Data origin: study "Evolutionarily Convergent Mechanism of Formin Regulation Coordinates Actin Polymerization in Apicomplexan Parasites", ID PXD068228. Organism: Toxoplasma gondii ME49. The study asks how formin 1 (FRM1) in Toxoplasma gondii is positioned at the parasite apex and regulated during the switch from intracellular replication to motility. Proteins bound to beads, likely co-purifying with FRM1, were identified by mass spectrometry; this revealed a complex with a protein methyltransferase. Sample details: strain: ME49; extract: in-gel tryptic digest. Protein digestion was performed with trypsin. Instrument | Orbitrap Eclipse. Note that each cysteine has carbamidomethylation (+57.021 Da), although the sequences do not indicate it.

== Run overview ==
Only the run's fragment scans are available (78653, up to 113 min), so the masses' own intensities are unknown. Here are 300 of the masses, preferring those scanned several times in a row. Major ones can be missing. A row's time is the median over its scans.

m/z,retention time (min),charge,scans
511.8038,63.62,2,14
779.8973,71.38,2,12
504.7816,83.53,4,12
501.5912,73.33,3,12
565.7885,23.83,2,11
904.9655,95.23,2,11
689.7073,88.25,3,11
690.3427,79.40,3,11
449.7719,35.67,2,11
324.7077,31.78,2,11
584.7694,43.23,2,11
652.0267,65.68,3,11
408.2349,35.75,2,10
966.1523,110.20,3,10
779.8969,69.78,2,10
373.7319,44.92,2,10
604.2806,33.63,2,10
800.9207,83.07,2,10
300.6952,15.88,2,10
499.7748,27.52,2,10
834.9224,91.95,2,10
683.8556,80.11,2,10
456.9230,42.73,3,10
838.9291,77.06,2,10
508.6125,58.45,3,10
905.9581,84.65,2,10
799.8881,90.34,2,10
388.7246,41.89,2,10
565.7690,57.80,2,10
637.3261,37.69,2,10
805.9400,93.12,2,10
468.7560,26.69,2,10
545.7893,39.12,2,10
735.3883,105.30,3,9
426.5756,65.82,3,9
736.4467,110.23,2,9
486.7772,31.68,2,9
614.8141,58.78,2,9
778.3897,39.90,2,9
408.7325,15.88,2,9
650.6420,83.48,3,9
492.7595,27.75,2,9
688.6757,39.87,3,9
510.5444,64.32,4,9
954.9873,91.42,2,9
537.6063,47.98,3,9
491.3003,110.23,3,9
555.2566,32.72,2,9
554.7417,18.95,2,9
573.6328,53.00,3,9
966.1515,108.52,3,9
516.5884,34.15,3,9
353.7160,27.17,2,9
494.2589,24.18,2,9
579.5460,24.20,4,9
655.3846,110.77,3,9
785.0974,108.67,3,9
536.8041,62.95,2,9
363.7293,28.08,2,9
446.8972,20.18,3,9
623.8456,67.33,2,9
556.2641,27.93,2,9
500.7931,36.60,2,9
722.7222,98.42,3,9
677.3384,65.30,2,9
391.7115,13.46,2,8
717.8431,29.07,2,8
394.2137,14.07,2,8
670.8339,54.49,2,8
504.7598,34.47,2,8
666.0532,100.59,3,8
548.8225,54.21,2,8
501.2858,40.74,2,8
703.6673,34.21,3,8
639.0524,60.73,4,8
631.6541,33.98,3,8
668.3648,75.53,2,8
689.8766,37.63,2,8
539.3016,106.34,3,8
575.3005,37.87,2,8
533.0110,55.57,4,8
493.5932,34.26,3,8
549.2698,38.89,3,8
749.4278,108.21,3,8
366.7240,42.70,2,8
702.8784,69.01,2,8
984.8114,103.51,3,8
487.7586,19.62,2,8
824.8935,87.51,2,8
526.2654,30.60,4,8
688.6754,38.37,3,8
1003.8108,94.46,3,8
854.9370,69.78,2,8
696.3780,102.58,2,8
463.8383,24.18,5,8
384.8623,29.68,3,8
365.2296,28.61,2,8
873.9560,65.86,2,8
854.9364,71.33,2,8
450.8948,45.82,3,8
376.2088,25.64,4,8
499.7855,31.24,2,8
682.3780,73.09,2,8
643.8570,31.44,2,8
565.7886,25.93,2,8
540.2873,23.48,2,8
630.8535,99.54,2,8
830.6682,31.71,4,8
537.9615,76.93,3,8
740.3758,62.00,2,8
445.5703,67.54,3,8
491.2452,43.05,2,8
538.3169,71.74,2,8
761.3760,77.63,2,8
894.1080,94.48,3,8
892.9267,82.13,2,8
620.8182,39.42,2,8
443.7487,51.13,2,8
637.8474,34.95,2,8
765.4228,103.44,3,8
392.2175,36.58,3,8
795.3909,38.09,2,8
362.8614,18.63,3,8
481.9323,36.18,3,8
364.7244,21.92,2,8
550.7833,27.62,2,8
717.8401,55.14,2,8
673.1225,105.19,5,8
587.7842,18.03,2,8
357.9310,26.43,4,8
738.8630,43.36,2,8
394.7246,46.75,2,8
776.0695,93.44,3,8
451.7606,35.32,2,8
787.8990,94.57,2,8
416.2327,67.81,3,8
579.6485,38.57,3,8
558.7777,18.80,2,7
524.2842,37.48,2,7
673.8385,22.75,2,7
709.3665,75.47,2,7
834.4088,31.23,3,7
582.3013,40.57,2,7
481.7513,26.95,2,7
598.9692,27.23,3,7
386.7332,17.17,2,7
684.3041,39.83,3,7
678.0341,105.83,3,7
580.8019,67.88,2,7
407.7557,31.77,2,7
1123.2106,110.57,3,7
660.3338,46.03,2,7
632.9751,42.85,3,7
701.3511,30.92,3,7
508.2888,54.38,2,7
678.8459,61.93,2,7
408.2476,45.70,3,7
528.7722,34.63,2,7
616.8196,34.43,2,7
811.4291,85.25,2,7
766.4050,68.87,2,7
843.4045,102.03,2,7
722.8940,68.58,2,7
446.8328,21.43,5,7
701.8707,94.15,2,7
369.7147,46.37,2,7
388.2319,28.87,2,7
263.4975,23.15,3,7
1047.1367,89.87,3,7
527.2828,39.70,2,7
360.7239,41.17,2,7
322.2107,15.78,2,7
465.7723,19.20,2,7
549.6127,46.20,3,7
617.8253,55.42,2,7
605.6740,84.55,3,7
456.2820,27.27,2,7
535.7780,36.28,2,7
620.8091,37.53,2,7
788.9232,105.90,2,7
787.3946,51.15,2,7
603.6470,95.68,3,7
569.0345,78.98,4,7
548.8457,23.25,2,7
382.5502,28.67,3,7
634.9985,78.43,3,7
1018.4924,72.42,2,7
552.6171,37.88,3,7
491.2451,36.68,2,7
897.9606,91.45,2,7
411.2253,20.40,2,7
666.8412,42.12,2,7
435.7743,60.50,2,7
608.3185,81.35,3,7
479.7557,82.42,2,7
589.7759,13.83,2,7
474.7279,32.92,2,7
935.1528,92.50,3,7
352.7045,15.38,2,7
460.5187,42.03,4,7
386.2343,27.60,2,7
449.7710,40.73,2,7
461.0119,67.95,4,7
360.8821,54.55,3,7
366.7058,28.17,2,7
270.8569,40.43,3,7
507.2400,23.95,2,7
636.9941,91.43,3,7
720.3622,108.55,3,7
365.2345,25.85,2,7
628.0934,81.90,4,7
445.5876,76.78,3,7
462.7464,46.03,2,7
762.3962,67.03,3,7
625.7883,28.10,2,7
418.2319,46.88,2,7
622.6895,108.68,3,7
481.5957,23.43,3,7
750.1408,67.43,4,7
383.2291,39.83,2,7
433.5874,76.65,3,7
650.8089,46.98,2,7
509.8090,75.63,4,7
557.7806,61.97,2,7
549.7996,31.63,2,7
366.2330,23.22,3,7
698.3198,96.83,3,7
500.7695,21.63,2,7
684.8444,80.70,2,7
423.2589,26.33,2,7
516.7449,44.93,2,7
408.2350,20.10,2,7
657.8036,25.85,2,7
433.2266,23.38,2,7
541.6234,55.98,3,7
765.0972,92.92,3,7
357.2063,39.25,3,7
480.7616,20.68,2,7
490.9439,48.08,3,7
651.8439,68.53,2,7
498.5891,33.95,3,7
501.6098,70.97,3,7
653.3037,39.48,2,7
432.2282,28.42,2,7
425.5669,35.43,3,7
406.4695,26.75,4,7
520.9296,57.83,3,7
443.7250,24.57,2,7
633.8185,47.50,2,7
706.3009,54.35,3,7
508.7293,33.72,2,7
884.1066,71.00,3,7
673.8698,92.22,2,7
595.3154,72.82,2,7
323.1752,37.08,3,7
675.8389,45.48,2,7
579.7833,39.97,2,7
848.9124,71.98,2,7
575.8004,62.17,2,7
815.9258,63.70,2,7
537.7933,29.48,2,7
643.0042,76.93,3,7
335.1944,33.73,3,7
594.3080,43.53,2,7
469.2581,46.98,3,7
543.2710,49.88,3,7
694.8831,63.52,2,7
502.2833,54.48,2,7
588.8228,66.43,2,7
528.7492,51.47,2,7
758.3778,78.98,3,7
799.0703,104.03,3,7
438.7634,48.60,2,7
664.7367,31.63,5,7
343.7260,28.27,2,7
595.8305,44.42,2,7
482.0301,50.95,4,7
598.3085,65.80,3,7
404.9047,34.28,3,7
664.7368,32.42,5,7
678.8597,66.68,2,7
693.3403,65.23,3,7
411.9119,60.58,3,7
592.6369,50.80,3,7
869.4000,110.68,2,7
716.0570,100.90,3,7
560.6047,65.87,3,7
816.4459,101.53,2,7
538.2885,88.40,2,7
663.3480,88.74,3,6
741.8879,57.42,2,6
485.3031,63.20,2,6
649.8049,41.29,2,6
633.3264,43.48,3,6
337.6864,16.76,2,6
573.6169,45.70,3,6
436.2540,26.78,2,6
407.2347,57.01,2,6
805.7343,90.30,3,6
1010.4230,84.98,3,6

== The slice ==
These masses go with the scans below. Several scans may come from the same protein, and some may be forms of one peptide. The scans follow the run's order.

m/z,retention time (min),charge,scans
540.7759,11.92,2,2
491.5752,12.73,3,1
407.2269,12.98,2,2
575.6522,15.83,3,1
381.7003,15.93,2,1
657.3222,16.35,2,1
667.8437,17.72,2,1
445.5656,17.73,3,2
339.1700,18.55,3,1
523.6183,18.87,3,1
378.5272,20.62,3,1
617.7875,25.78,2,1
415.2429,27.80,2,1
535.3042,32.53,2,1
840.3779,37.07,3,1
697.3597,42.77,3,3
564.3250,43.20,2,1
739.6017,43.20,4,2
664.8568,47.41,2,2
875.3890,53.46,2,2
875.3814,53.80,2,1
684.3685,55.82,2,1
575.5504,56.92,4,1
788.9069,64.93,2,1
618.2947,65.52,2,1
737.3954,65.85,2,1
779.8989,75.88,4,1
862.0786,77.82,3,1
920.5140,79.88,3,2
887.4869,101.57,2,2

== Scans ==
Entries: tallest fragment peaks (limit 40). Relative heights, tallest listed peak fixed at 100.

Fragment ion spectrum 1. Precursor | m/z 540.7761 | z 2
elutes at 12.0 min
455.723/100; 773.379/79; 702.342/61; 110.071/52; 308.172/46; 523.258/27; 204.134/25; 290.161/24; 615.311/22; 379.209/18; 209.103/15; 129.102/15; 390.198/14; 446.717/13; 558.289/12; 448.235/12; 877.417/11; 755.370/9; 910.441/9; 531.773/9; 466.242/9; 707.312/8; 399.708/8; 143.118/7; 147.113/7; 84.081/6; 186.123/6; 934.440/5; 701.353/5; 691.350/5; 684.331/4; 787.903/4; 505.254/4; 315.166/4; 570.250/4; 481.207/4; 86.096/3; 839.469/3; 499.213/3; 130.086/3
What each peak is: y1+ +K = 147.11, y2+ +G = 204.13, y4+ +GE = 390.20, y6+ +PA = 558.29, y7+ +G = 615.31, y8+ +S = 702.34, y9+ +A = 773.38, y10+ +H = 910.44, y10++ = 455.72, b3+ +GLH = 308.17, b4+ +A = 379.21, b5+ +S = 466.24, b6+ +G = 523.26, b8+ +PA = 691.35, b10+ +GE = 877.42, b11+ +G = 934.44, y1-H2O+ = 129.10, y1-NH3+ = 130.09, y2-H2O+ = 186.12, y3-H2O+ = 315.17, y8-H2O+ = 684.33, y9-H2O+ = 755.37, y10-H2O++ = 446.72, b3-H2O+ = 290.16, b5-H2O+ = 448.24, b6-H2O+ = 505.25, a2+ = 143.12, prec-H2O++ = 531.77, HA internal = 209.10, imm(K-NH3) = 84.08, imm(L/I) = 86.10, imm(H) = 110.07
Peptide candidates:
1. GLHASGPAGEGK 99%

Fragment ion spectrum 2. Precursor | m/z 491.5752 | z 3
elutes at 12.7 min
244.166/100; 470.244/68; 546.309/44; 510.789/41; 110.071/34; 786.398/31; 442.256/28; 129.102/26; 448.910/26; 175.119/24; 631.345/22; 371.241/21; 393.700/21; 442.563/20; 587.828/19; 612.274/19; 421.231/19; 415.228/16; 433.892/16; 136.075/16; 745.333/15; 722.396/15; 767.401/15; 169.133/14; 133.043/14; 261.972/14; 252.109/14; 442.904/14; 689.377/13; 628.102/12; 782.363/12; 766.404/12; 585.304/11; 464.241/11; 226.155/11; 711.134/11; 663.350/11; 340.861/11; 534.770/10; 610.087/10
What each peak is: y1+ +R = 175.12, y8++ = 442.26, y9++ +H = 510.79, y10++ +A = 546.31, y12+++ +SM[+15.9949] = 442.56, prec-CH4SO+++ = 470.24, imm(H) = 110.07
Peptide candidates:
1. M[+15.9949]SM[+15.9949]AHSSPALRPR 90%

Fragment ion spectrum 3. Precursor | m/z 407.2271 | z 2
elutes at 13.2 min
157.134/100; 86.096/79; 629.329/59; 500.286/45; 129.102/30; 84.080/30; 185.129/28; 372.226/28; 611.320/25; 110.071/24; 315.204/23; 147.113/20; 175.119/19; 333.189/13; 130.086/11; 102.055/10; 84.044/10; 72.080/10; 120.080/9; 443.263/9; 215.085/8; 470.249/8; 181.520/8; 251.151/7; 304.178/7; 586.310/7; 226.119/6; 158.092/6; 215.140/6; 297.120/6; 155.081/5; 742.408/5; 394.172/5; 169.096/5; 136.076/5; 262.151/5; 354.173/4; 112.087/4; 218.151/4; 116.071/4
What each peak is: y1+ +K = 147.11, y2+ +A = 218.15, y3+ +P = 315.20, y4+ +G = 372.23, y5+ +A = 443.26, y6+ +G = 500.29, y7+ +E = 629.33, y8+ +L = 742.41, b2+ +AL = 185.13, y1-H2O+ = 129.10, y1-NH3+ = 130.09, y7-H2O+ = 611.32, a2+ = 157.13, GP internal = 155.08, PA internal = 169.10, AGP internal = 226.12, imm(E-H2O) = 84.04, imm(K-NH3) = 84.08, imm(L/I) = 86.10, imm(E) = 102.06
Peptide candidates:
1. ALEGAGPAK 99%

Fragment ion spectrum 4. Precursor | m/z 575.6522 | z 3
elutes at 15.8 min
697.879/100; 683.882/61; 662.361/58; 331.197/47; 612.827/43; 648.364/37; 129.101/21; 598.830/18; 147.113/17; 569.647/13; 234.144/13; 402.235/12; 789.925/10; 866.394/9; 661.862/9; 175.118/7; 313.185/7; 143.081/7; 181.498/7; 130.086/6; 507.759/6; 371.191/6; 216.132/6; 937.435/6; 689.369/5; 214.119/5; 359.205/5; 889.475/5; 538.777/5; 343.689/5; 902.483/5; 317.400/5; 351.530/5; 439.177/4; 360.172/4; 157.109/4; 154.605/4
What each peak is: y1+ +K = 147.11, y2+ +S = 234.14, y3+ +P = 331.20, y4+ +A = 402.24, b6++ = 343.69, b10++ = 507.76, b12++ +PL = 612.83, b13++ +V = 662.36, b14++ +A = 697.88, b16++ +PS = 789.93, y1-H2O+ = 129.10, y1-NH3+ = 130.09, y2-H2O+ = 216.13, y3-H2O+ = 313.19, b14-NH3++ = 689.37, prec-H2O+++ = 569.65
Peptide candidates:
1. RGSTQRPGSSPLVAPSK 90%

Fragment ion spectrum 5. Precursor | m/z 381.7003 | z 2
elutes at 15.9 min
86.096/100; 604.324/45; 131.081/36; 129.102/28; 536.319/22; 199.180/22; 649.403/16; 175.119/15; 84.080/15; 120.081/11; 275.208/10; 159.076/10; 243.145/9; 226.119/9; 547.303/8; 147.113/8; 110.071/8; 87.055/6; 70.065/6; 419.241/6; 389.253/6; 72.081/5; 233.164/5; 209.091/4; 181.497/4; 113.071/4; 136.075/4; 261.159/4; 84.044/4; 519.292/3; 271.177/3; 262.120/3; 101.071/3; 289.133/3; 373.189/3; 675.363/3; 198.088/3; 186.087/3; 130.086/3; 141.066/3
What each peak is: y1+ +R = 175.12, y3+ +LM = 419.24, y5+ +GA = 547.30, y6+ +G = 604.32, y7+ +A = 675.36, b2+ +SA = 159.08, y2-NH3+ = 289.13, b2-H2O+ = 141.07, b3-H2O+ = 198.09, a2+ = 131.08, prec-NH3++ = 373.19, AGG internal = 186.09, imm(L/I) = 86.10
Peptide candidates:
1. SAGGALMR 99%

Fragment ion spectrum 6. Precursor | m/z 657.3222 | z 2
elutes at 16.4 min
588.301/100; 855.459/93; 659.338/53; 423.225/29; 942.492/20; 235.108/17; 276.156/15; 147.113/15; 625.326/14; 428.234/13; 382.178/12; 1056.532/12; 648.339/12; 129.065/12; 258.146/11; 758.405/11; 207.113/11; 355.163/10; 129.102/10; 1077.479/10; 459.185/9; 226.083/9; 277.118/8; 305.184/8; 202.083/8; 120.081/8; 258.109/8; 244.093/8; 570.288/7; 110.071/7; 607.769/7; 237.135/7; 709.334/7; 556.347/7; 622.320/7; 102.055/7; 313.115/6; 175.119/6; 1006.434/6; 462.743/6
What each peak is: y1+ +K = 147.11, y3+ +AS = 305.18, y6+ +PGE = 588.30, y7+ +A = 659.34, y8+ +V = 758.41, y9+ +P = 855.46, y9++ = 428.23, y10+ +S = 942.49, y11+ +N = 1056.53, b2+ +GA = 129.07, b3+ +E = 258.11, b5+ +NS = 459.19, y1-H2O+ = 129.10, y6-H2O+ = 570.29, y10-H2O++ = 462.74, NS internal = 202.08, EN-H2O internal = 226.08, EN internal = 244.09, APGE internal = 355.16, imm(E) = 102.06
Peptide candidates:
1. GAENSPVAPGEASK 99%

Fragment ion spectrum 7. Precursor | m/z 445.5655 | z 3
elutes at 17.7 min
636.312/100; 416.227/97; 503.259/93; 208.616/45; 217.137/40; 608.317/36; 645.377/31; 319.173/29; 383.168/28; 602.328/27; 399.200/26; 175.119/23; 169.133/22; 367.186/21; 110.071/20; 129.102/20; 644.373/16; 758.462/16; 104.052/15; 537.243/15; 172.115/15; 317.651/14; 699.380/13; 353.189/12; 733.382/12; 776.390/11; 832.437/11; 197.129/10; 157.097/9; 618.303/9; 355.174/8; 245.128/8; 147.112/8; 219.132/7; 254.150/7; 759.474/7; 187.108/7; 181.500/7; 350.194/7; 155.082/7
What each peak is: y1+ +R = 175.12, y3+ +GS = 319.17, y4+ +P = 416.23, y4++ = 208.62, y5+ +S = 503.26, y6+ +V = 602.33, y7+ +P = 699.38, y7++ = 350.19, b4+ = 383.17, b6+ +PG = 537.24, b7+ +V = 636.31, b8++ +P = 367.19, b9+ +V = 832.44, y2-NH3+ = 245.13, y4-NH3+ = 399.20, b7-H2O+ = 618.30, a4+ = 355.17, a7+ = 608.32, GV-CO internal = 129.10, PG internal = 155.08, GV internal = 157.10, VP-CO internal = 169.13, VS internal = 187.11, VP internal = 197.13, PGV internal = 254.15, imm(H) = 110.07
Peptide candidates:
1. SGTHPGVPVSPGSR 99%

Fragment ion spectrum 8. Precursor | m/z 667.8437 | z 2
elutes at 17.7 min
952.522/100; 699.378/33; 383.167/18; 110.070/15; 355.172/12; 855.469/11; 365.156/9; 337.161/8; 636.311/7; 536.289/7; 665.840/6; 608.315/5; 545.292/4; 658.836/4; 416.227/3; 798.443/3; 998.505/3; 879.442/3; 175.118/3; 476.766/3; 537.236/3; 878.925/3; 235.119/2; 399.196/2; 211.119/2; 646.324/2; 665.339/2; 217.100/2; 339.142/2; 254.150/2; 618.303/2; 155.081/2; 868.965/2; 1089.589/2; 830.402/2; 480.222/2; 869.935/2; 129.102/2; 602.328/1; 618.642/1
The same neutral mass as scan 7, in a different charge state and at about the same time. Shared peaks include scan 7's b4+, b6+, b7+, y1+, y4+, y6+ and y7+.
What each peak is: y1+ +R = 175.12, y4+ +PGS = 416.23, y6+ +VS = 602.33, y7+ +P = 699.38, y8+ +V = 798.44, y9+ +G = 855.47, y10+ +P = 952.52, y10++ = 476.77, y11+ +H = 1089.59, y11++ = 545.29, b4+ = 383.17, b5+ +P = 480.22, b6+ +G = 537.24, b7+ +V = 636.31, y4-NH3+ = 399.20, y11-H2O++ = 536.29, b4-H2O+ = 365.16, b7-H2O+ = 618.30, b11-H2O+ = 998.51, a4+ = 355.17, a7+ = 608.32, prec-H2O++ = 658.84, PG internal = 155.08, HP internal = 235.12, PGV internal = 254.15, imm(H) = 110.07
Peptide candidates:
1. SGTHPGVPVSPGSR 99%

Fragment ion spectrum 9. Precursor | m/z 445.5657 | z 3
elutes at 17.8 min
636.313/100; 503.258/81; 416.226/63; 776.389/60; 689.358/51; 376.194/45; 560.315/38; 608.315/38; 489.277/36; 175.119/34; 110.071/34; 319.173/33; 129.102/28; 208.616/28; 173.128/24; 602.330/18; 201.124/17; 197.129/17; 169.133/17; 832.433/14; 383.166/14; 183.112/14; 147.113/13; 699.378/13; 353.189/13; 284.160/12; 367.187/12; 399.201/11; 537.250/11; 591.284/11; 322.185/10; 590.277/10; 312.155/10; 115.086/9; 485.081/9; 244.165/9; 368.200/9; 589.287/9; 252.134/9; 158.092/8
Same precursor as scan 7 and at about the same time. Recurring here: scan 7's b9+, y1+, y3+, y4+, y4++, y5+, y6+ and y7+.
What each peak is: y1+ +R = 175.12, y3+ +GS = 319.17, y4+ +P = 416.23, y4++ = 208.62, y5+ +S = 503.26, y5++ = 252.13, y6+ +V = 602.33, y7+ +P = 699.38, b4+ = 383.17, b6+ +PG = 537.25, b7+ +V = 636.31, b8++ +P = 367.19, b9+ +V = 832.43, y1-NH3+ = 158.09, y4-NH3+ = 399.20, a7+ = 608.32, VP-CO internal = 169.13, VP internal = 197.13, PVS internal = 284.16, imm(H) = 110.07
Peptide candidates:
1. SGTHPGVPVSPGSR 99%
Looks chimeric with: LSEALGSGR, charge 2, m/z 445.24; its peaks: b2+ = 201.12, y4+ = 376.19, y5+ = 489.28, y6+ = 560.32, y7+ = 689.36, y8+ = 776.39

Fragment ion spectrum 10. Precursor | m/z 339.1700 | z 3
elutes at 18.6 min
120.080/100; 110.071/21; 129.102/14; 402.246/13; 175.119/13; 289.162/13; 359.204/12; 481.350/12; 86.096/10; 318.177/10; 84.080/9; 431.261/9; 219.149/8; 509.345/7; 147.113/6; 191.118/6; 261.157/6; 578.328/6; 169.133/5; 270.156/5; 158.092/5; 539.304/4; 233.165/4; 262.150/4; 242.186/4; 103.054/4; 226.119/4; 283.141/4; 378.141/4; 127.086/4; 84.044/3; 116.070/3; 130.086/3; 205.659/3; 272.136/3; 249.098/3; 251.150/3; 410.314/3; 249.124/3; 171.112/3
What each peak is: y1+ +R = 175.12, y3+ +GG = 289.16, y4+ +L = 402.25, y5+ +H = 539.30, y5++ = 270.16, y1-NH3+ = 158.09, y3-NH3+ = 272.14, a2+ = 191.12, LG internal = 171.11, HL internal = 251.15, imm(E-H2O) = 84.04, imm(L/I) = 86.10, imm(H) = 110.07, imm(F) = 120.08
Peptide candidates:
1. AFEEHLGGR 99%

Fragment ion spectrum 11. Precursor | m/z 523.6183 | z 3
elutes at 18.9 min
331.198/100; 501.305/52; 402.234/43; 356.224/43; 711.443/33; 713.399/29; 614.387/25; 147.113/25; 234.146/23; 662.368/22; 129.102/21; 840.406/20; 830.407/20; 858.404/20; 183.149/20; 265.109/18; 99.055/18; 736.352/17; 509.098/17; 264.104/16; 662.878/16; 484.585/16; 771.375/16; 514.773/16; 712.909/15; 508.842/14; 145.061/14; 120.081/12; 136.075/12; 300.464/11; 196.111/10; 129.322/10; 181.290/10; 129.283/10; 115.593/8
Relative to scan 4, the neutral mass is about 156.10 Da lighter. Shared peaks include scan 4's y1+, y2+, y3+ and y4+.
What each peak is: y1+ +K = 147.11, y2+ +S = 234.15, y3+ +P = 331.20, y4+ +A = 402.23, y5+ +V = 501.31, y6+ +L = 614.39, y7+ +P = 711.44, y7++ = 356.22, y13++ = 662.37, b2+ +GS = 145.06, b8+ = 771.38, b9+ +S = 858.40, y1-H2O+ = 129.10, b9-H2O+ = 840.41, a9+ = 830.41
Peptide candidates:
1. GSTQRPGSSPLVAPSK 99%

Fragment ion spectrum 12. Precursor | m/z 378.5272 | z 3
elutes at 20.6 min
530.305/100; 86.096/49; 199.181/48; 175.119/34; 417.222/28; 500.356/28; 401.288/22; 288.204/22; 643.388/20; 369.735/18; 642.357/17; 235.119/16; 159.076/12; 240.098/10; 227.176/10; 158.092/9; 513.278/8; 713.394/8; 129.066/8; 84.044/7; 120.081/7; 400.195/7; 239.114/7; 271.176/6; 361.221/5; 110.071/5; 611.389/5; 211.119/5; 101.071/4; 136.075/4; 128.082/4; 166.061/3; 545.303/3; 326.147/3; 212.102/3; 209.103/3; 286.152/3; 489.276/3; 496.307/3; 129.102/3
What each peak is: y1+ +R = 175.12, y2+ +L = 288.20, y5+ +GAE = 545.30, y6+ +P = 642.36, y7+ +A = 713.39, y1-NH3+ = 158.09, y2-NH3+ = 271.18, y8-NH3++ = 417.22, a2+ = 159.08, imm(E-H2O) = 84.04, imm(L/I) = 86.10, imm(H) = 110.07
Peptide candidates:
1. DAPHAPGAELR 99%

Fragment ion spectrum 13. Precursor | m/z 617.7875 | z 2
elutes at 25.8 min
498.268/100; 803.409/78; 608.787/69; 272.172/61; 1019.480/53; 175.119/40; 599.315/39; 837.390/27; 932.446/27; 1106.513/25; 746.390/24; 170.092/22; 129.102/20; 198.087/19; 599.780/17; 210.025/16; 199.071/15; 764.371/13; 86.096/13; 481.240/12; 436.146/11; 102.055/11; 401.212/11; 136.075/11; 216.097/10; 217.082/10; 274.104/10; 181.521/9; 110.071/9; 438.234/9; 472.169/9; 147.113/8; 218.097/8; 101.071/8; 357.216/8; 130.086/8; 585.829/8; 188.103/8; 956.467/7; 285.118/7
What each peak is: y1+ +R = 175.12, y3+ +PE = 401.21, y4+ +P = 498.27, y5+ +T = 599.32, y6+ +F = 746.39, y7+ +G = 803.41, y8+ +E = 932.45, y9+ +S = 1019.48, y10+ +S = 1106.51, b2+ +QS = 216.10, y4-NH3+ = 481.24, b2-H2O+ = 198.09, b2-NH3+ = 199.07, b3-H2O+ = 285.12, b5-NH3+ = 472.17, a1+ = 101.07, a2+ = 188.10, prec-H2O++ = 608.79, SE internal = 217.08, SEG internal = 274.10, imm(E) = 102.06
Peptide candidates:
1. QSSEGFTPPER 99%

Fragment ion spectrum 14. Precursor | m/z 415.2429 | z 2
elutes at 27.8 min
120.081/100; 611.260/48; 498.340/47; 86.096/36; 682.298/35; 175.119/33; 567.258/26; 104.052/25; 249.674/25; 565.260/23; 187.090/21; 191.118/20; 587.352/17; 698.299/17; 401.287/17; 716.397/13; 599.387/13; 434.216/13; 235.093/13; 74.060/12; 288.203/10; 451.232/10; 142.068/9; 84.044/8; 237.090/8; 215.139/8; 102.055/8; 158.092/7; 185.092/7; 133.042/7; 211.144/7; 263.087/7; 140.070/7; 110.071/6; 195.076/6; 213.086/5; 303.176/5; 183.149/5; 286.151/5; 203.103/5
What each peak is: y1+ +R = 175.12, y2+ +L = 288.20, y3+ +L = 401.29, y4+ +P = 498.34, y4++ = 249.67, y5+ +T = 599.39, y1-NH3+ = 158.09, b2-H2O+ = 213.09, a1+ = 102.06, a2+ = 203.10, imm(T) = 74.06, imm(E-H2O) = 84.04, imm(L/I) = 86.10
Peptide candidates:
1. ETTPLLR 90%

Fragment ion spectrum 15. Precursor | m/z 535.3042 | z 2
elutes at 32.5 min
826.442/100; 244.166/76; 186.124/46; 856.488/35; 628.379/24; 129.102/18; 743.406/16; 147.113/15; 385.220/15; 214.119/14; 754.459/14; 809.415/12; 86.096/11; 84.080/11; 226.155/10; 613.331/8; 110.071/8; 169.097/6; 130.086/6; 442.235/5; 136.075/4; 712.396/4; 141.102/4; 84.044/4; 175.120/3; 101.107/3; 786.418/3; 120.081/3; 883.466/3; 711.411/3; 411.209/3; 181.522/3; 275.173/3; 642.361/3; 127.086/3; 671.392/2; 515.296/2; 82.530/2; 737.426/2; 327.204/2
What each peak is: y1+ +K = 147.11, y2+ +P = 244.17, y4+ +RD = 515.30, y5+ +I = 628.38, y6+ +D = 743.41, y7+ +L = 856.49, b2+ +NV = 214.12, b3+ +L = 327.20, b4+ +D = 442.24, b6+ +IR = 711.41, b7+ +D = 826.44, y1-H2O+ = 129.10, y1-NH3+ = 130.09, y2-H2O+ = 226.16, b7-NH3+ = 809.42, a2+ = 186.12, DIR internal = 385.22, imm(K-NH3) = 84.08, imm(L/I) = 86.10, imm(K) = 101.11
Peptide candidates:
1. NVLDIRDPK 99%

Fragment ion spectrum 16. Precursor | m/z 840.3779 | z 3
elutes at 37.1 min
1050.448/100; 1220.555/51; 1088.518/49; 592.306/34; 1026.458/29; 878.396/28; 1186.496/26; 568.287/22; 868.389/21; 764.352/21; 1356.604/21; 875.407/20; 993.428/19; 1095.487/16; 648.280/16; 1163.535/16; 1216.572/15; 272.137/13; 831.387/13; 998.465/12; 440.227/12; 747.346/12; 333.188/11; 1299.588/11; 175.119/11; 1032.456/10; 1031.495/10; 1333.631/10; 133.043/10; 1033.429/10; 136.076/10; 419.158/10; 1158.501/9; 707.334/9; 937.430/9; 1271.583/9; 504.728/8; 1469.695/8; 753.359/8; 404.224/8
What each peak is: y1+ +R = 175.12, y3+ +SA = 333.19, y4+ +A = 404.22, y6+ +ST = 592.31, y7+ +D = 707.33, y8+ +G = 764.35, y9+ +N = 878.40, y10+ +D = 993.43, y11+ +G = 1050.45, y12+ +L = 1163.54, y13+ +G = 1220.56, y14+ +L = 1333.63, y15++ +C = 747.35, b2+ +RD = 272.14, b4+ +PA = 440.23, b5+ +Q = 568.29, b7+ +GQ = 753.36, b8+ +D = 868.39, b10+ +SA = 1026.46, b11+ +C = 1186.50, b12+ +L = 1299.59, b13+ +G = 1356.60, b14+ +L = 1469.70, y11-NH3+ = 1033.43, b9-H2O+ = 937.43, b10-H2O++ = 504.73, a10+ = 998.47, a11+ = 1158.50, a12+ = 1271.58, imm(C(cam)) = 133.04
Peptide candidates:
1. RDPAQGQDSACLGLGDNGDSTASAR 99%

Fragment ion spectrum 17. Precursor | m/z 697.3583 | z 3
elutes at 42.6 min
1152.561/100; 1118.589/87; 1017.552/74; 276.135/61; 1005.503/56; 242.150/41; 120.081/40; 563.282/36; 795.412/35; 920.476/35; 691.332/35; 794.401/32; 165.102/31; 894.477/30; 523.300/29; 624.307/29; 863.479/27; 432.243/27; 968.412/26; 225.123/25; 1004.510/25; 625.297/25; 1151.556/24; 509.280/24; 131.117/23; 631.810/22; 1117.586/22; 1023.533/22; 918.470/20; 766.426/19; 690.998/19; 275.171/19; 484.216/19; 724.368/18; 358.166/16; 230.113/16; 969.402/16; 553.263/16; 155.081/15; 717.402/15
What each peak is: y3++ +GPR = 165.10, y5+ +PP = 523.30, y8+ +AAT = 766.43, y9+ +P = 863.48, y9++ = 432.24, y11+ +PG = 1017.55, y11++ = 509.28, y12+ +T = 1118.59, b2+ +TQ = 230.11, b12-H2O+ = 1152.56
Peptide candidates:
1. TQQLSANSAATPGPAATPPGPR 90%

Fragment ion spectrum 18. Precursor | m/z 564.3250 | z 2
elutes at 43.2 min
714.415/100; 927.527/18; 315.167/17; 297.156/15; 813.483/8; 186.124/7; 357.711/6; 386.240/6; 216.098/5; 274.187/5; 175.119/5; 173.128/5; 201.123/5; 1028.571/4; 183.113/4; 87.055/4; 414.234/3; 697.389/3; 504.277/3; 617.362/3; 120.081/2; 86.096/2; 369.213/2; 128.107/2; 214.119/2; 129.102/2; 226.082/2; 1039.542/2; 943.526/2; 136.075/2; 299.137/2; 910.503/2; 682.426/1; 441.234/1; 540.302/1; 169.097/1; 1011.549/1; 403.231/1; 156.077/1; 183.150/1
What each peak is: y1+ +R = 175.12, y2+ +V = 274.19, y3+ +E = 403.23, y4+ +T = 504.28, y5+ +L = 617.36, y6+ +P = 714.42, y6++ = 357.71, y7+ +V = 813.48, y8+ +N = 927.53, y9+ +T = 1028.57, b2+ +VT = 201.12, b3+ +N = 315.17, b4+ +V = 414.23, y6-NH3+ = 697.39, y8-NH3+ = 910.50, y9-NH3+ = 1011.55, b2-H2O+ = 183.11, b3-H2O+ = 297.16, a2+ = 173.13, a4+ = 386.24, NV-CO internal = 186.12, NV internal = 214.12, TN internal = 216.10, PLTE internal = 441.23, PLTEV internal = 540.30, imm(L/I) = 86.10, imm(N) = 87.06
Peptide candidates:
1. VTNVPLTEVR 99%

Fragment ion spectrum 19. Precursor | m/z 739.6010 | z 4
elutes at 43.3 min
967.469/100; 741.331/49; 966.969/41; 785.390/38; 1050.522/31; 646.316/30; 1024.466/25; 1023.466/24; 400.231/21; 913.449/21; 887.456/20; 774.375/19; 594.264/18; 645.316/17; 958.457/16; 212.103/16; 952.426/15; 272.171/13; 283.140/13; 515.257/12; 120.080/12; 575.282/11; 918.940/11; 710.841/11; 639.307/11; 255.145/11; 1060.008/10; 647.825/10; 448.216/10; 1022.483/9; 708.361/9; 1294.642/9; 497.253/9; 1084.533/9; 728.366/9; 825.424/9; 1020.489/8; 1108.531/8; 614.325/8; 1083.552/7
What each peak is: y2+ +PR = 272.17, y3+ +Q = 400.23, y4+ +D = 515.26, y5+ +V = 614.33, y6+ +N = 728.37, y7+ +G = 785.39, y8+ +Q = 913.45, y10+ +GL = 1083.55, y19++ = 966.97, b6+ = 594.26, b7+ +F = 741.33, b10+ +PGG = 952.43, b11+ +A = 1023.47, y2-NH3+ = 255.15, y19-NH3++ = 958.46, y21-NH3++ = 1022.48, PGG internal = 212.10, PGGA internal = 283.14, imm(F) = 120.08, b11+ isotope = 1024.47
Peptide candidates:
1. GHANVDFPGGAPGASQHSGQGLQGNVDQPR 90%
Looks chimeric with: TASGLYLQPTGSER, charge 2, m/z 740.38; its peaks: y4+ = 448.22, y6+ = 646.32, y7+ = 774.38, y8+ = 887.46, y9+ = 1050.52

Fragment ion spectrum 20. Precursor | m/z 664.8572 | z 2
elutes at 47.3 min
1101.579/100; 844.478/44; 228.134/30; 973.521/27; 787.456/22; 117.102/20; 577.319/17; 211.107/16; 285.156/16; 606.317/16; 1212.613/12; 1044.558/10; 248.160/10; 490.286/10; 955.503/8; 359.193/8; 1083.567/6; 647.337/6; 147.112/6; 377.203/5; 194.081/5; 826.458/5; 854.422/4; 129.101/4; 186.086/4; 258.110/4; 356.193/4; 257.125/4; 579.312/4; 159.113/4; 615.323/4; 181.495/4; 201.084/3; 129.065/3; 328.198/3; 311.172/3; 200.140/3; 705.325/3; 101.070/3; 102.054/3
What each peak is: y1+ +K = 147.11, y2+ +T = 248.16, y3+ +E = 377.20, y4+ +L = 490.29, y5+ +S = 577.32, y7+ +PL = 787.46, y8+ +G = 844.48, y9+ +E = 973.52, y10+ +A = 1044.56, y11+ +G = 1101.58, y12++ +Q = 615.32, b2+ +VQ = 228.13, b3+ +G = 285.16, b4+ +A = 356.19, y1-H2O+ = 129.10, y3-H2O+ = 359.19, y9-H2O+ = 955.50, y11-H2O+ = 1083.57, y12-NH3+ = 1212.61, y12-H2O++ = 606.32, b2-NH3+ = 211.11, a2+ = 200.14, a4+ = 328.20, GA internal = 129.07, QG internal = 186.09, QGA internal = 257.13, GAE internal = 258.11, imm(Q) = 101.07, imm(E) = 102.05
Peptide candidates:
1. VQGAEGPLSLETK 99%

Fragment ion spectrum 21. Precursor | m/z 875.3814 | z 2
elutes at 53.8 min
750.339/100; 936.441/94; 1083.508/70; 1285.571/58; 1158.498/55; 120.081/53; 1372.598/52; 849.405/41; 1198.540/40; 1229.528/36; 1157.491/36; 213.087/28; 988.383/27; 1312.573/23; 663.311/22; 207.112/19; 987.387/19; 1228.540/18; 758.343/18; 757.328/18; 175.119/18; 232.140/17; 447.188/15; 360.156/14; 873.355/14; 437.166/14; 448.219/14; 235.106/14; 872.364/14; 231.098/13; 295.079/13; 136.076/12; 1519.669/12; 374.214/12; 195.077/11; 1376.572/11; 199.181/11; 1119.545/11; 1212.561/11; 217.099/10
What each peak is: y1+ +R = 175.12, y2+ +G = 232.14, y4+ +SE = 448.22, y6+ +SQ = 663.31, y7+ +S = 750.34, y8+ +V = 849.41, y9+ +S = 936.44, y10+ +F = 1083.51, y11+ +D = 1198.54, y12+ +S = 1285.57, y13+ +S = 1372.60, y14+ +F = 1519.67, b2+ +ET = 231.10, b2-H2O+ = 213.09, b3-H2O+ = 360.16, b4-H2O+ = 447.19, FS-CO internal = 207.11, FS-H2O internal = 217.10, FS internal = 235.11, FSSD internal = 437.17, imm(F) = 120.08
Peptide candidates:
1. ETFSSDFSVSSQSEGR 99%

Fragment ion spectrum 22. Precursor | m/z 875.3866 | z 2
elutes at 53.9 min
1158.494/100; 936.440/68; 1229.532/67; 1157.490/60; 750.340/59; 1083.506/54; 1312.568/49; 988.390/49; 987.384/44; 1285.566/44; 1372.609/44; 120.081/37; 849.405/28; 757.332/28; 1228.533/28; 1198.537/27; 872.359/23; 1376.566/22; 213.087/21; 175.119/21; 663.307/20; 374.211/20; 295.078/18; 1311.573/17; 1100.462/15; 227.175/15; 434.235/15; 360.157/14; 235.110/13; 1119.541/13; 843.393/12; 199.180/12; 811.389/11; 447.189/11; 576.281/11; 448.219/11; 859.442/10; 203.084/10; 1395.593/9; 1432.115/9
The same precursor as scan 21 and at about the same time. Recurring here: scan 21's y6+, y7+, y8+, y9+, y10+, y11+, y12+ and y13+.
What each peak is: y1+ +R = 175.12, y4+ +SEG = 448.22, y5+ +Q = 576.28, y6+ +S = 663.31, y7+ +S = 750.34, y8+ +V = 849.41, y9+ +S = 936.44, y10+ +F = 1083.51, y11+ +D = 1198.54, y12+ +S = 1285.57, y13+ +S = 1372.61, b2-H2O+ = 213.09, b3-H2O+ = 360.16, b4-H2O+ = 447.19, FS internal = 235.11, imm(F) = 120.08
Peptide candidates:
1. ETFSSDFSVSSQSEGR 99%

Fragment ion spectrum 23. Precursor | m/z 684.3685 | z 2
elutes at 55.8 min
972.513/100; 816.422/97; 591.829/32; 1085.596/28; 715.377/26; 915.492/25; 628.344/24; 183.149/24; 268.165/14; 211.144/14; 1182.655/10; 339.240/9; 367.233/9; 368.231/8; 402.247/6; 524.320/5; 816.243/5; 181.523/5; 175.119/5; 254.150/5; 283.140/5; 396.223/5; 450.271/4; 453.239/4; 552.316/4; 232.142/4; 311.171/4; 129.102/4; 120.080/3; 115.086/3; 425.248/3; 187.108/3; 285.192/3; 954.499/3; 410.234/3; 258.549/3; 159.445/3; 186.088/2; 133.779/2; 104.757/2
What each peak is: y1+ +R = 175.12, y2+ +G = 232.14, y4+ +GL = 402.25, y6+ +PE = 628.34, y7+ +S = 715.38, y8+ +T = 816.42, y9+ +V = 915.49, y10+ +G = 972.51, y11+ +L = 1085.60, y12+ +P = 1182.66, y12++ = 591.83, b3+ +GGA = 186.09, b4+ +P = 283.14, b5+ +L = 396.22, b7+ +GV = 552.32, y10-H2O+ = 954.50, a5+ = 368.23, a7+ = 524.32, PL-CO internal = 183.15, PL internal = 211.14, PLG internal = 268.17, PLGV internal = 367.23
Peptide candidates:
1. GGAPLGVTSPEGLGR 99%

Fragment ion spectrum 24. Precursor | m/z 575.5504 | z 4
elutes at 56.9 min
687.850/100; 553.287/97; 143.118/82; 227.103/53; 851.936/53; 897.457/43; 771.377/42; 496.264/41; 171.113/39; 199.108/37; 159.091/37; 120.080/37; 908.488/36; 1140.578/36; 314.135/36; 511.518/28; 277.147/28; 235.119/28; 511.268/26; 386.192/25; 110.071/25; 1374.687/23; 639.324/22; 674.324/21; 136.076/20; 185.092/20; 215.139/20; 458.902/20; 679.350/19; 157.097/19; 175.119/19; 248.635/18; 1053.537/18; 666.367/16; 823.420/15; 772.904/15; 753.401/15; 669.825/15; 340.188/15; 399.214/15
What each peak is: y1+ +R = 175.12, y3+ +HS = 399.21, y4+ +P = 496.26, y4++ = 248.64, y5+ +G = 553.29, y5++ = 277.15, y6+ +I = 666.37, y7+ +S = 753.40, y9+ +GS = 897.46, y11+ +GV = 1053.54, y12+ +S = 1140.58, y13++ +H = 639.32, y14+ +P = 1374.69, y14++ = 687.85, y14+++ = 458.90, y16++ +GL = 772.90, y17++ +T = 823.42, y18++ +G = 851.94, y19++ +L = 908.49, y21++++ +PE = 511.27, b2+ +GI = 171.11, a2+ = 143.12, GV internal = 157.10, SP internal = 185.09, PE-CO internal = 199.11, PE internal = 227.10, PH internal = 235.12, SPE internal = 314.14, PEL internal = 340.19, imm(H) = 110.07, y21++++ isotope = 511.52
Peptide candidates:
1. GISPELGTGLPHSGVGSSIGPHSR 99%

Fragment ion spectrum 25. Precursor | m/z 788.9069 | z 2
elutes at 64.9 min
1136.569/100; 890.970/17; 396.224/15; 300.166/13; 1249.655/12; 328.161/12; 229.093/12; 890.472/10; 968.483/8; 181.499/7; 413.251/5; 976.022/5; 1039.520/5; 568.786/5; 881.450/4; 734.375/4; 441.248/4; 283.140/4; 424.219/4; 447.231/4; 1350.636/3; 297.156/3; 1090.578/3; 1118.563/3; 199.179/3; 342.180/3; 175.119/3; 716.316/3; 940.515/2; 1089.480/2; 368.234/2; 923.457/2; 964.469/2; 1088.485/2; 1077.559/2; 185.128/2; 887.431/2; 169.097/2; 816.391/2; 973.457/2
What each peak is: y1+ +R = 175.12, y5+ = 447.23, y8+ +STV = 734.38, y9+ +F = 881.45, y10+ +S = 968.48, y11+ +A = 1039.52, y12+ +P = 1136.57, y12++ = 568.79, y13+ +L = 1249.66, b3+ +GGN = 229.09, b4+ +V = 328.16, b5+ +L = 441.25, y12-H2O+ = 1118.56, b5-NH3+ = 424.22, a4+ = 300.17, a5+ = 413.25, PA internal = 169.10
Peptide candidates:
1. GGNVLPASFSTVGSAGR 99%

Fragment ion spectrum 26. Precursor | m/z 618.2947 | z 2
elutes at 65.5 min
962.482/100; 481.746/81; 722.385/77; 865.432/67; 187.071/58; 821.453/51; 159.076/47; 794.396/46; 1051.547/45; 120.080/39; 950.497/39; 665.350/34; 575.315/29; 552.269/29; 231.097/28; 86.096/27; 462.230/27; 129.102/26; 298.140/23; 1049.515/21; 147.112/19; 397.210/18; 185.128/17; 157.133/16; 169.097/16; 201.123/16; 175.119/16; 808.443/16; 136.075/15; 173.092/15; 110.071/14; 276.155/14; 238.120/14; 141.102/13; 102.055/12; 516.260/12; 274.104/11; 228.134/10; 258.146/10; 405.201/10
What each peak is: y1+ +K = 147.11, y2+ +E = 276.16, y3+ +E = 405.20, y4+ +F = 552.27, y5+ +L = 665.35, y6+ +E = 794.40, y7+ +A = 865.43, y8+ +P = 962.48, y8++ = 481.75, y9+ +S = 1049.52, b2+ +DA = 187.07, b3+ +S = 274.10, y1-H2O+ = 129.10, y2-H2O+ = 258.15, y9-H2O++ = 516.26, a2+ = 159.08, PA-CO internal = 141.10, PA internal = 169.10, PAE internal = 298.14, imm(L/I) = 86.10, imm(E) = 102.06, imm(F) = 120.08
Peptide candidates:
1. DASPAELFEEK 99%
Looks chimeric with: ALTEVFIASER, charge 2, m/z 618.33; its peaks: y1+ = 175.12, b2+ = 185.13, y4+ = 462.23, y5+ = 575.32, y6+ = 722.39, y7+ = 821.45, y8+ = 950.50, y9+ = 1051.55

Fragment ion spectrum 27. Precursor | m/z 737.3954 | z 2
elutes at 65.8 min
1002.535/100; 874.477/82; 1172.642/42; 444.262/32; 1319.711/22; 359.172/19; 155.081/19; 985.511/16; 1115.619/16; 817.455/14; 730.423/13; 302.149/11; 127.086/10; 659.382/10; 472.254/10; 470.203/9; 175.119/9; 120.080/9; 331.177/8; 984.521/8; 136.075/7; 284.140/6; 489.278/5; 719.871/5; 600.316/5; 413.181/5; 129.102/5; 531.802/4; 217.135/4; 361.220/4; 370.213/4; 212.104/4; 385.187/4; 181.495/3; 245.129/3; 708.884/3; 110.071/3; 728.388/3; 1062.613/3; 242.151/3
What each peak is: y1+ +R = 175.12, y3+ +SV = 361.22, y4+ +Q = 489.28, y6+ +GL = 659.38, y7+ +A = 730.42, y8+ +S = 817.46, y9+ +G = 874.48, y10+ +Q = 1002.54, y11+ +I = 1115.62, y12+ +G = 1172.64, y13+ +F = 1319.71, y14++ +P = 708.88, b2+ +GP = 155.08, b3+ +F = 302.15, b4+ +G = 359.17, b5+ +I = 472.25, b6+ +Q = 600.32, b11+ = 985.51, y10-H2O+ = 984.52, b3-H2O+ = 284.14, a2+ = 127.09, a4+ = 331.18, a5+ = 444.26, prec-H2O++ = 728.39, PF-CO internal = 217.14, IQ internal = 242.15, PF internal = 245.13, imm(F) = 120.08
Peptide candidates:
1. GPFGIQGSAGLQSVR 99%

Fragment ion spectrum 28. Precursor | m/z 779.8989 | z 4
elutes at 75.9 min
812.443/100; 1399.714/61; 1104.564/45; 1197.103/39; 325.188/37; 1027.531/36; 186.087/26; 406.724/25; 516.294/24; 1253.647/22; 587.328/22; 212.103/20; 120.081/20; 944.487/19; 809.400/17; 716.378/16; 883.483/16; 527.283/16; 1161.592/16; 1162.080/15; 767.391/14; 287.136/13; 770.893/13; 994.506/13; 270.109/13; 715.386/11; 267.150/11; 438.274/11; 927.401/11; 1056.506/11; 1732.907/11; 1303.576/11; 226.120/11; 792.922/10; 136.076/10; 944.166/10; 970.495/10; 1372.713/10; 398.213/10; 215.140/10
What each peak is: y4+ = 516.29, y5+ +A = 587.33, y6+ +Q = 715.39, y7+ +P = 812.44, y7++ = 406.72, y8+ +A = 883.48, y9+ +S = 970.50, y10+ +G = 1027.53, y13+ +PFQ = 1399.71, y16+ +PHV = 1732.91, y21++ = 1104.56, y22++ +N = 1161.59, y23++ +A = 1197.10, y24++ +L = 1253.65, y27+++ +PNL = 944.17, b2+ +NA = 186.09, b3+ +T = 287.14, b21+++ = 716.38, y7-NH3++ = 398.21, b3-NH3+ = 270.11, PN internal = 212.10, PQ internal = 226.12, PNL internal = 325.19, PNLL internal = 438.27, imm(F) = 120.08
Peptide candidates:
1. NATPNLLANPSGPHPHVPFQGSAPQAPFPR 99%

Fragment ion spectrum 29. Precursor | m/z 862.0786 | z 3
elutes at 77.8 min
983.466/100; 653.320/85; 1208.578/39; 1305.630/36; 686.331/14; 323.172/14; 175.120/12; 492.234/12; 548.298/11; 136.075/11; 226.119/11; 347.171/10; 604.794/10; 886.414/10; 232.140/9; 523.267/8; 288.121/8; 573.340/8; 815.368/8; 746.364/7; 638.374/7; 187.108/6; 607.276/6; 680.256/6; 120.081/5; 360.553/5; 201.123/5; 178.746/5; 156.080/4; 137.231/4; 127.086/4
What each peak is: y1+ +R = 175.12, y5+ = 523.27, y6+ +Y = 686.33, y7+ +E = 815.37, y8+ +A = 886.41, y9+ +P = 983.47, y9++ = 492.23, y11+ +PQ = 1208.58, y11++ = 604.79, y12+ +P = 1305.63, y12++ = 653.32, b6+ = 680.26, LS internal = 201.12, PQ internal = 226.12, PPQ internal = 323.17, imm(F) = 120.08, imm(Y) = 136.08
Peptide candidates:
1. YSGENELSLANTPPQPAEYGGFSR 90%

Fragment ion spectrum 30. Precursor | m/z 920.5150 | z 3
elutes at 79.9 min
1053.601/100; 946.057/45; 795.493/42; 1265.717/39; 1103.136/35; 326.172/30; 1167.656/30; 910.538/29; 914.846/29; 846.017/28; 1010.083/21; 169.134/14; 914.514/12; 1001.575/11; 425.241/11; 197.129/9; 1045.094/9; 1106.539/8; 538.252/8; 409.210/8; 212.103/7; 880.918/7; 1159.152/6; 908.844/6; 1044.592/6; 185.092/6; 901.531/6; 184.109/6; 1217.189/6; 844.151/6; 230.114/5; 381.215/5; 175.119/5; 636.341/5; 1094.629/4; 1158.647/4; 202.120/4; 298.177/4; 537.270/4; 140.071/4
What each peak is: y1+ +R = 175.12, y16++ = 795.49, y17++ +T = 846.02, y18++ +E = 910.54, y19++ +A = 946.06, y20++ +Q = 1010.08, y21++ +S = 1053.60, y22++ +V = 1103.14, y23++ +E = 1167.66, y24++ +V = 1217.19, y25++ +P = 1265.72, y25+++ = 844.15, b2+ +QT = 230.11, y18-H2O++ = 901.53, y20-NH3++ = 1001.58, y21-H2O++ = 1044.59, y21-NH3++ = 1045.09, y22-NH3++ = 1094.63, y23-H2O++ = 1158.65, y23-NH3++ = 1159.15, b2-H2O+ = 212.10, b4-NH3+ = 409.21, b5-H2O+ = 537.27, b5-NH3+ = 538.25, b6-H2O+ = 636.34, a2+ = 202.12, prec-H2O+++ = 914.51, prec-NH3+++ = 914.85, PV-CO internal = 169.13, PV internal = 197.13, TPV internal = 298.18, PVE internal = 326.17, PVEV internal = 425.24
Peptide candidates:
1. QTPVEVSQAETPGLTVGSVVLGPAPK[+42.0470]R 30%

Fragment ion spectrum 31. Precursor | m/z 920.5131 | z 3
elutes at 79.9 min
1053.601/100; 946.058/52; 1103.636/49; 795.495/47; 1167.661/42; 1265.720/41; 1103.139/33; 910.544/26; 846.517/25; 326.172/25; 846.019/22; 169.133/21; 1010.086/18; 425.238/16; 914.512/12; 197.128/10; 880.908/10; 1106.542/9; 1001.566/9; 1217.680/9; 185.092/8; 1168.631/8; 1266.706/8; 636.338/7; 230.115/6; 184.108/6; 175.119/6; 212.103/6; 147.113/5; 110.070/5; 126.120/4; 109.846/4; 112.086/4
What each peak is: y1+ +R = 175.12, y16++ = 795.50, y17++ +T = 846.02, y18++ +E = 910.54, y19++ +A = 946.06, y20++ +Q = 1010.09, y21++ +S = 1053.60, y22++ +V = 1103.14, y23++ +E = 1167.66, y25++ +PV = 1265.72, b2+ +QT = 230.12, y20-NH3++ = 1001.57, b2-H2O+ = 212.10, b6-H2O+ = 636.34, prec-H2O+++ = 914.51, PV-CO internal = 169.13, PV internal = 197.13, PVE internal = 326.17, PVEV internal = 425.24, imm(R-NH3) = 112.09, y17++ isotope = 846.52, y22++ isotope = 1103.64
Peptide candidates:
1. QTPVEVSQAETPGLTVGSVVLGPAPK[+42.0470]R 30%

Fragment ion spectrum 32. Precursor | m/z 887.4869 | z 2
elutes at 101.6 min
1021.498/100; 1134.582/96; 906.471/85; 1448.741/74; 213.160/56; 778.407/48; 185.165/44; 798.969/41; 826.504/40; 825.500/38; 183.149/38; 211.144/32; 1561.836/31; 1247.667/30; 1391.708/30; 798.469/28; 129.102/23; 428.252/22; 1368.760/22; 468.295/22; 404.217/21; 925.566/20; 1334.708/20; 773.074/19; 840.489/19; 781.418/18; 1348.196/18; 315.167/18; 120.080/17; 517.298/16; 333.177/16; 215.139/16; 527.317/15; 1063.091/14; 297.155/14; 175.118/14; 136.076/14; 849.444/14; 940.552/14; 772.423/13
What each peak is: y3+ +GEK = 333.18, y4+ +A = 404.22, y5+ +L = 517.30, y8+ +GGF = 778.41, y9+ +A = 849.44, y10+ +G = 906.47, y11+ +D = 1021.50, y12+ +L = 1134.58, y13+ +L = 1247.67, y14+ +S = 1334.71, y15+ +G = 1391.71, y16+ +G = 1448.74, y17+ +I = 1561.84, y17++ = 781.42, b2+ +LV = 213.16, b6+ = 527.32, y1-H2O+ = 129.10, y3-H2O+ = 315.17, y17-H2O++ = 772.42, a2+ = 185.17, imm(F) = 120.08
Peptide candidates:
1. LVIGGSLLDGAGGFLAGEK 90%

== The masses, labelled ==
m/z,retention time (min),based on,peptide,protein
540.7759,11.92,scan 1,GLHASGPAGEGK,MIF4G domain-containing protein (S8GIF7)
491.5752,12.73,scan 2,M[+15.9949]SM[+15.9949]AHSSPALRPR,MIF4G domain-containing protein (S8GIF7)
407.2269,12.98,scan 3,ALEGAGPAK,MIF4G domain-containing protein (S8GIF7)
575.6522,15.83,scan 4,RGSTQRPGSSPLVAPSK,MIF4G domain-containing protein (S8GIF7)
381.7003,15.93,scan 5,SAGGALMR,MIF4G domain-containing protein (S8GIF7)
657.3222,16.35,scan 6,GAENSPVAPGEASK,MIF4G domain-containing protein (S8GIF7)
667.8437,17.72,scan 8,SGTHPGVPVSPGSR,MIF4G domain-containing protein (S8GIF7)
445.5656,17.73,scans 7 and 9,SGTHPGVPVSPGSR,MIF4G domain-containing protein (S8GIF7)
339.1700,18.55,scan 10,AFEEHLGGR,MIF4G domain-containing protein (S8GIF7)
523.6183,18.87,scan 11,GSTQRPGSSPLVAPSK,MIF4G domain-containing protein (S8GIF7)
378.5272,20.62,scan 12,DAPHAPGAELR,MIF4G domain-containing protein (S8GIF7)
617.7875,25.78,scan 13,QSSEGFTPPER,MIF4G domain-containing protein (S8GIF7)
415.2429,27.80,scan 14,ETTPLLR,MIF4G domain-containing protein (S8GIF7)
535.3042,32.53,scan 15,NVLDIRDPK,MIF4G domain-containing protein (S8GIF7)
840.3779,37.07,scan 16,RDPAQGQDSACLGLGDNGDSTASAR,MIF4G domain-containing protein (S8GIF7)
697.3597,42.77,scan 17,TQQLSANSAATPGPAATPPGPR,MIF4G domain-containing protein (S8GIF7)
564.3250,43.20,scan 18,VTNVPLTEVR,MIF4G domain-containing protein (S8GIF7)
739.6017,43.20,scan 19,GHANVDFPGGAPGASQHSGQGLQGNVDQPR,MIF4G domain-containing protein (S8GIF7)
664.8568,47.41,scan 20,VQGAEGPLSLETK,MIF4G domain-containing protein (S8GIF7)
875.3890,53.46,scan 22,ETFSSDFSVSSQSEGR,MIF4G domain-containing protein (S8GIF7)
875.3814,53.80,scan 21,ETFSSDFSVSSQSEGR,MIF4G domain-containing protein (S8GIF7)
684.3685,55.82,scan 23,GGAPLGVTSPEGLGR,MIF4G domain-containing protein (S8GIF7)
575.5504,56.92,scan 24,GISPELGTGLPHSGVGSSIGPHSR,MIF4G domain-containing protein (S8GIF7)
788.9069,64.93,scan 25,GGNVLPASFSTVGSAGR,MIF4G domain-containing protein (S8GIF7)
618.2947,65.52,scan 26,DASPAELFEEK,MIF4G domain-containing protein (S8GIF7)
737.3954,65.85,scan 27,GPFGIQGSAGLQSVR,MIF4G domain-containing protein (S8GIF7)
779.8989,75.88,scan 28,NATPNLLANPSGPHPHVPFQGSAPQAPFPR,MIF4G domain-containing protein (S8GIF7)
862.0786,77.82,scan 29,YSGENELSLANTPPQPAEYGGFSR,MIF4G domain-containing protein (S8GIF7)
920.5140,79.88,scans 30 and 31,QTPVEVSQAETPGLTVGSVVLGPAPK[+42.0470]R (only a guess),"MIF4G domain-containing protein (S8GIF7), if the peptide is right"
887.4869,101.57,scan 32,LVIGGSLLDGAGGFLAGEK,MIF4G domain-containing protein (S8GIF7)

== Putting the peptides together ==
- Scans 1, 2, 3, 4, 5, 6, 7, 8, 9, 10, 11, 12, 13, 14, 15, 16, 17, 18, 19, 20, 21, 22, 23, 24, 25, 26, 27, 28, 29 and 32: 27 peptides of MIF4G domain-containing protein (TGME49_254940, S8GIF7). These scans cover residues 335-343, 347-361, 398-427, 649-657, 661-679, 752-760, 831-844, 855-865, 935-959, 1112-1135, 1153-1169, 1252-1262, 1344-1378, 1387-1394, 1419-1432, 1465-1481, 1516-1522, 1567-1591, 1611-1626, 1922-1932, 2028-2081, 2139-2153 and 2399-2408 of its 3822 residues. Scans 30 and 31 may belong here too.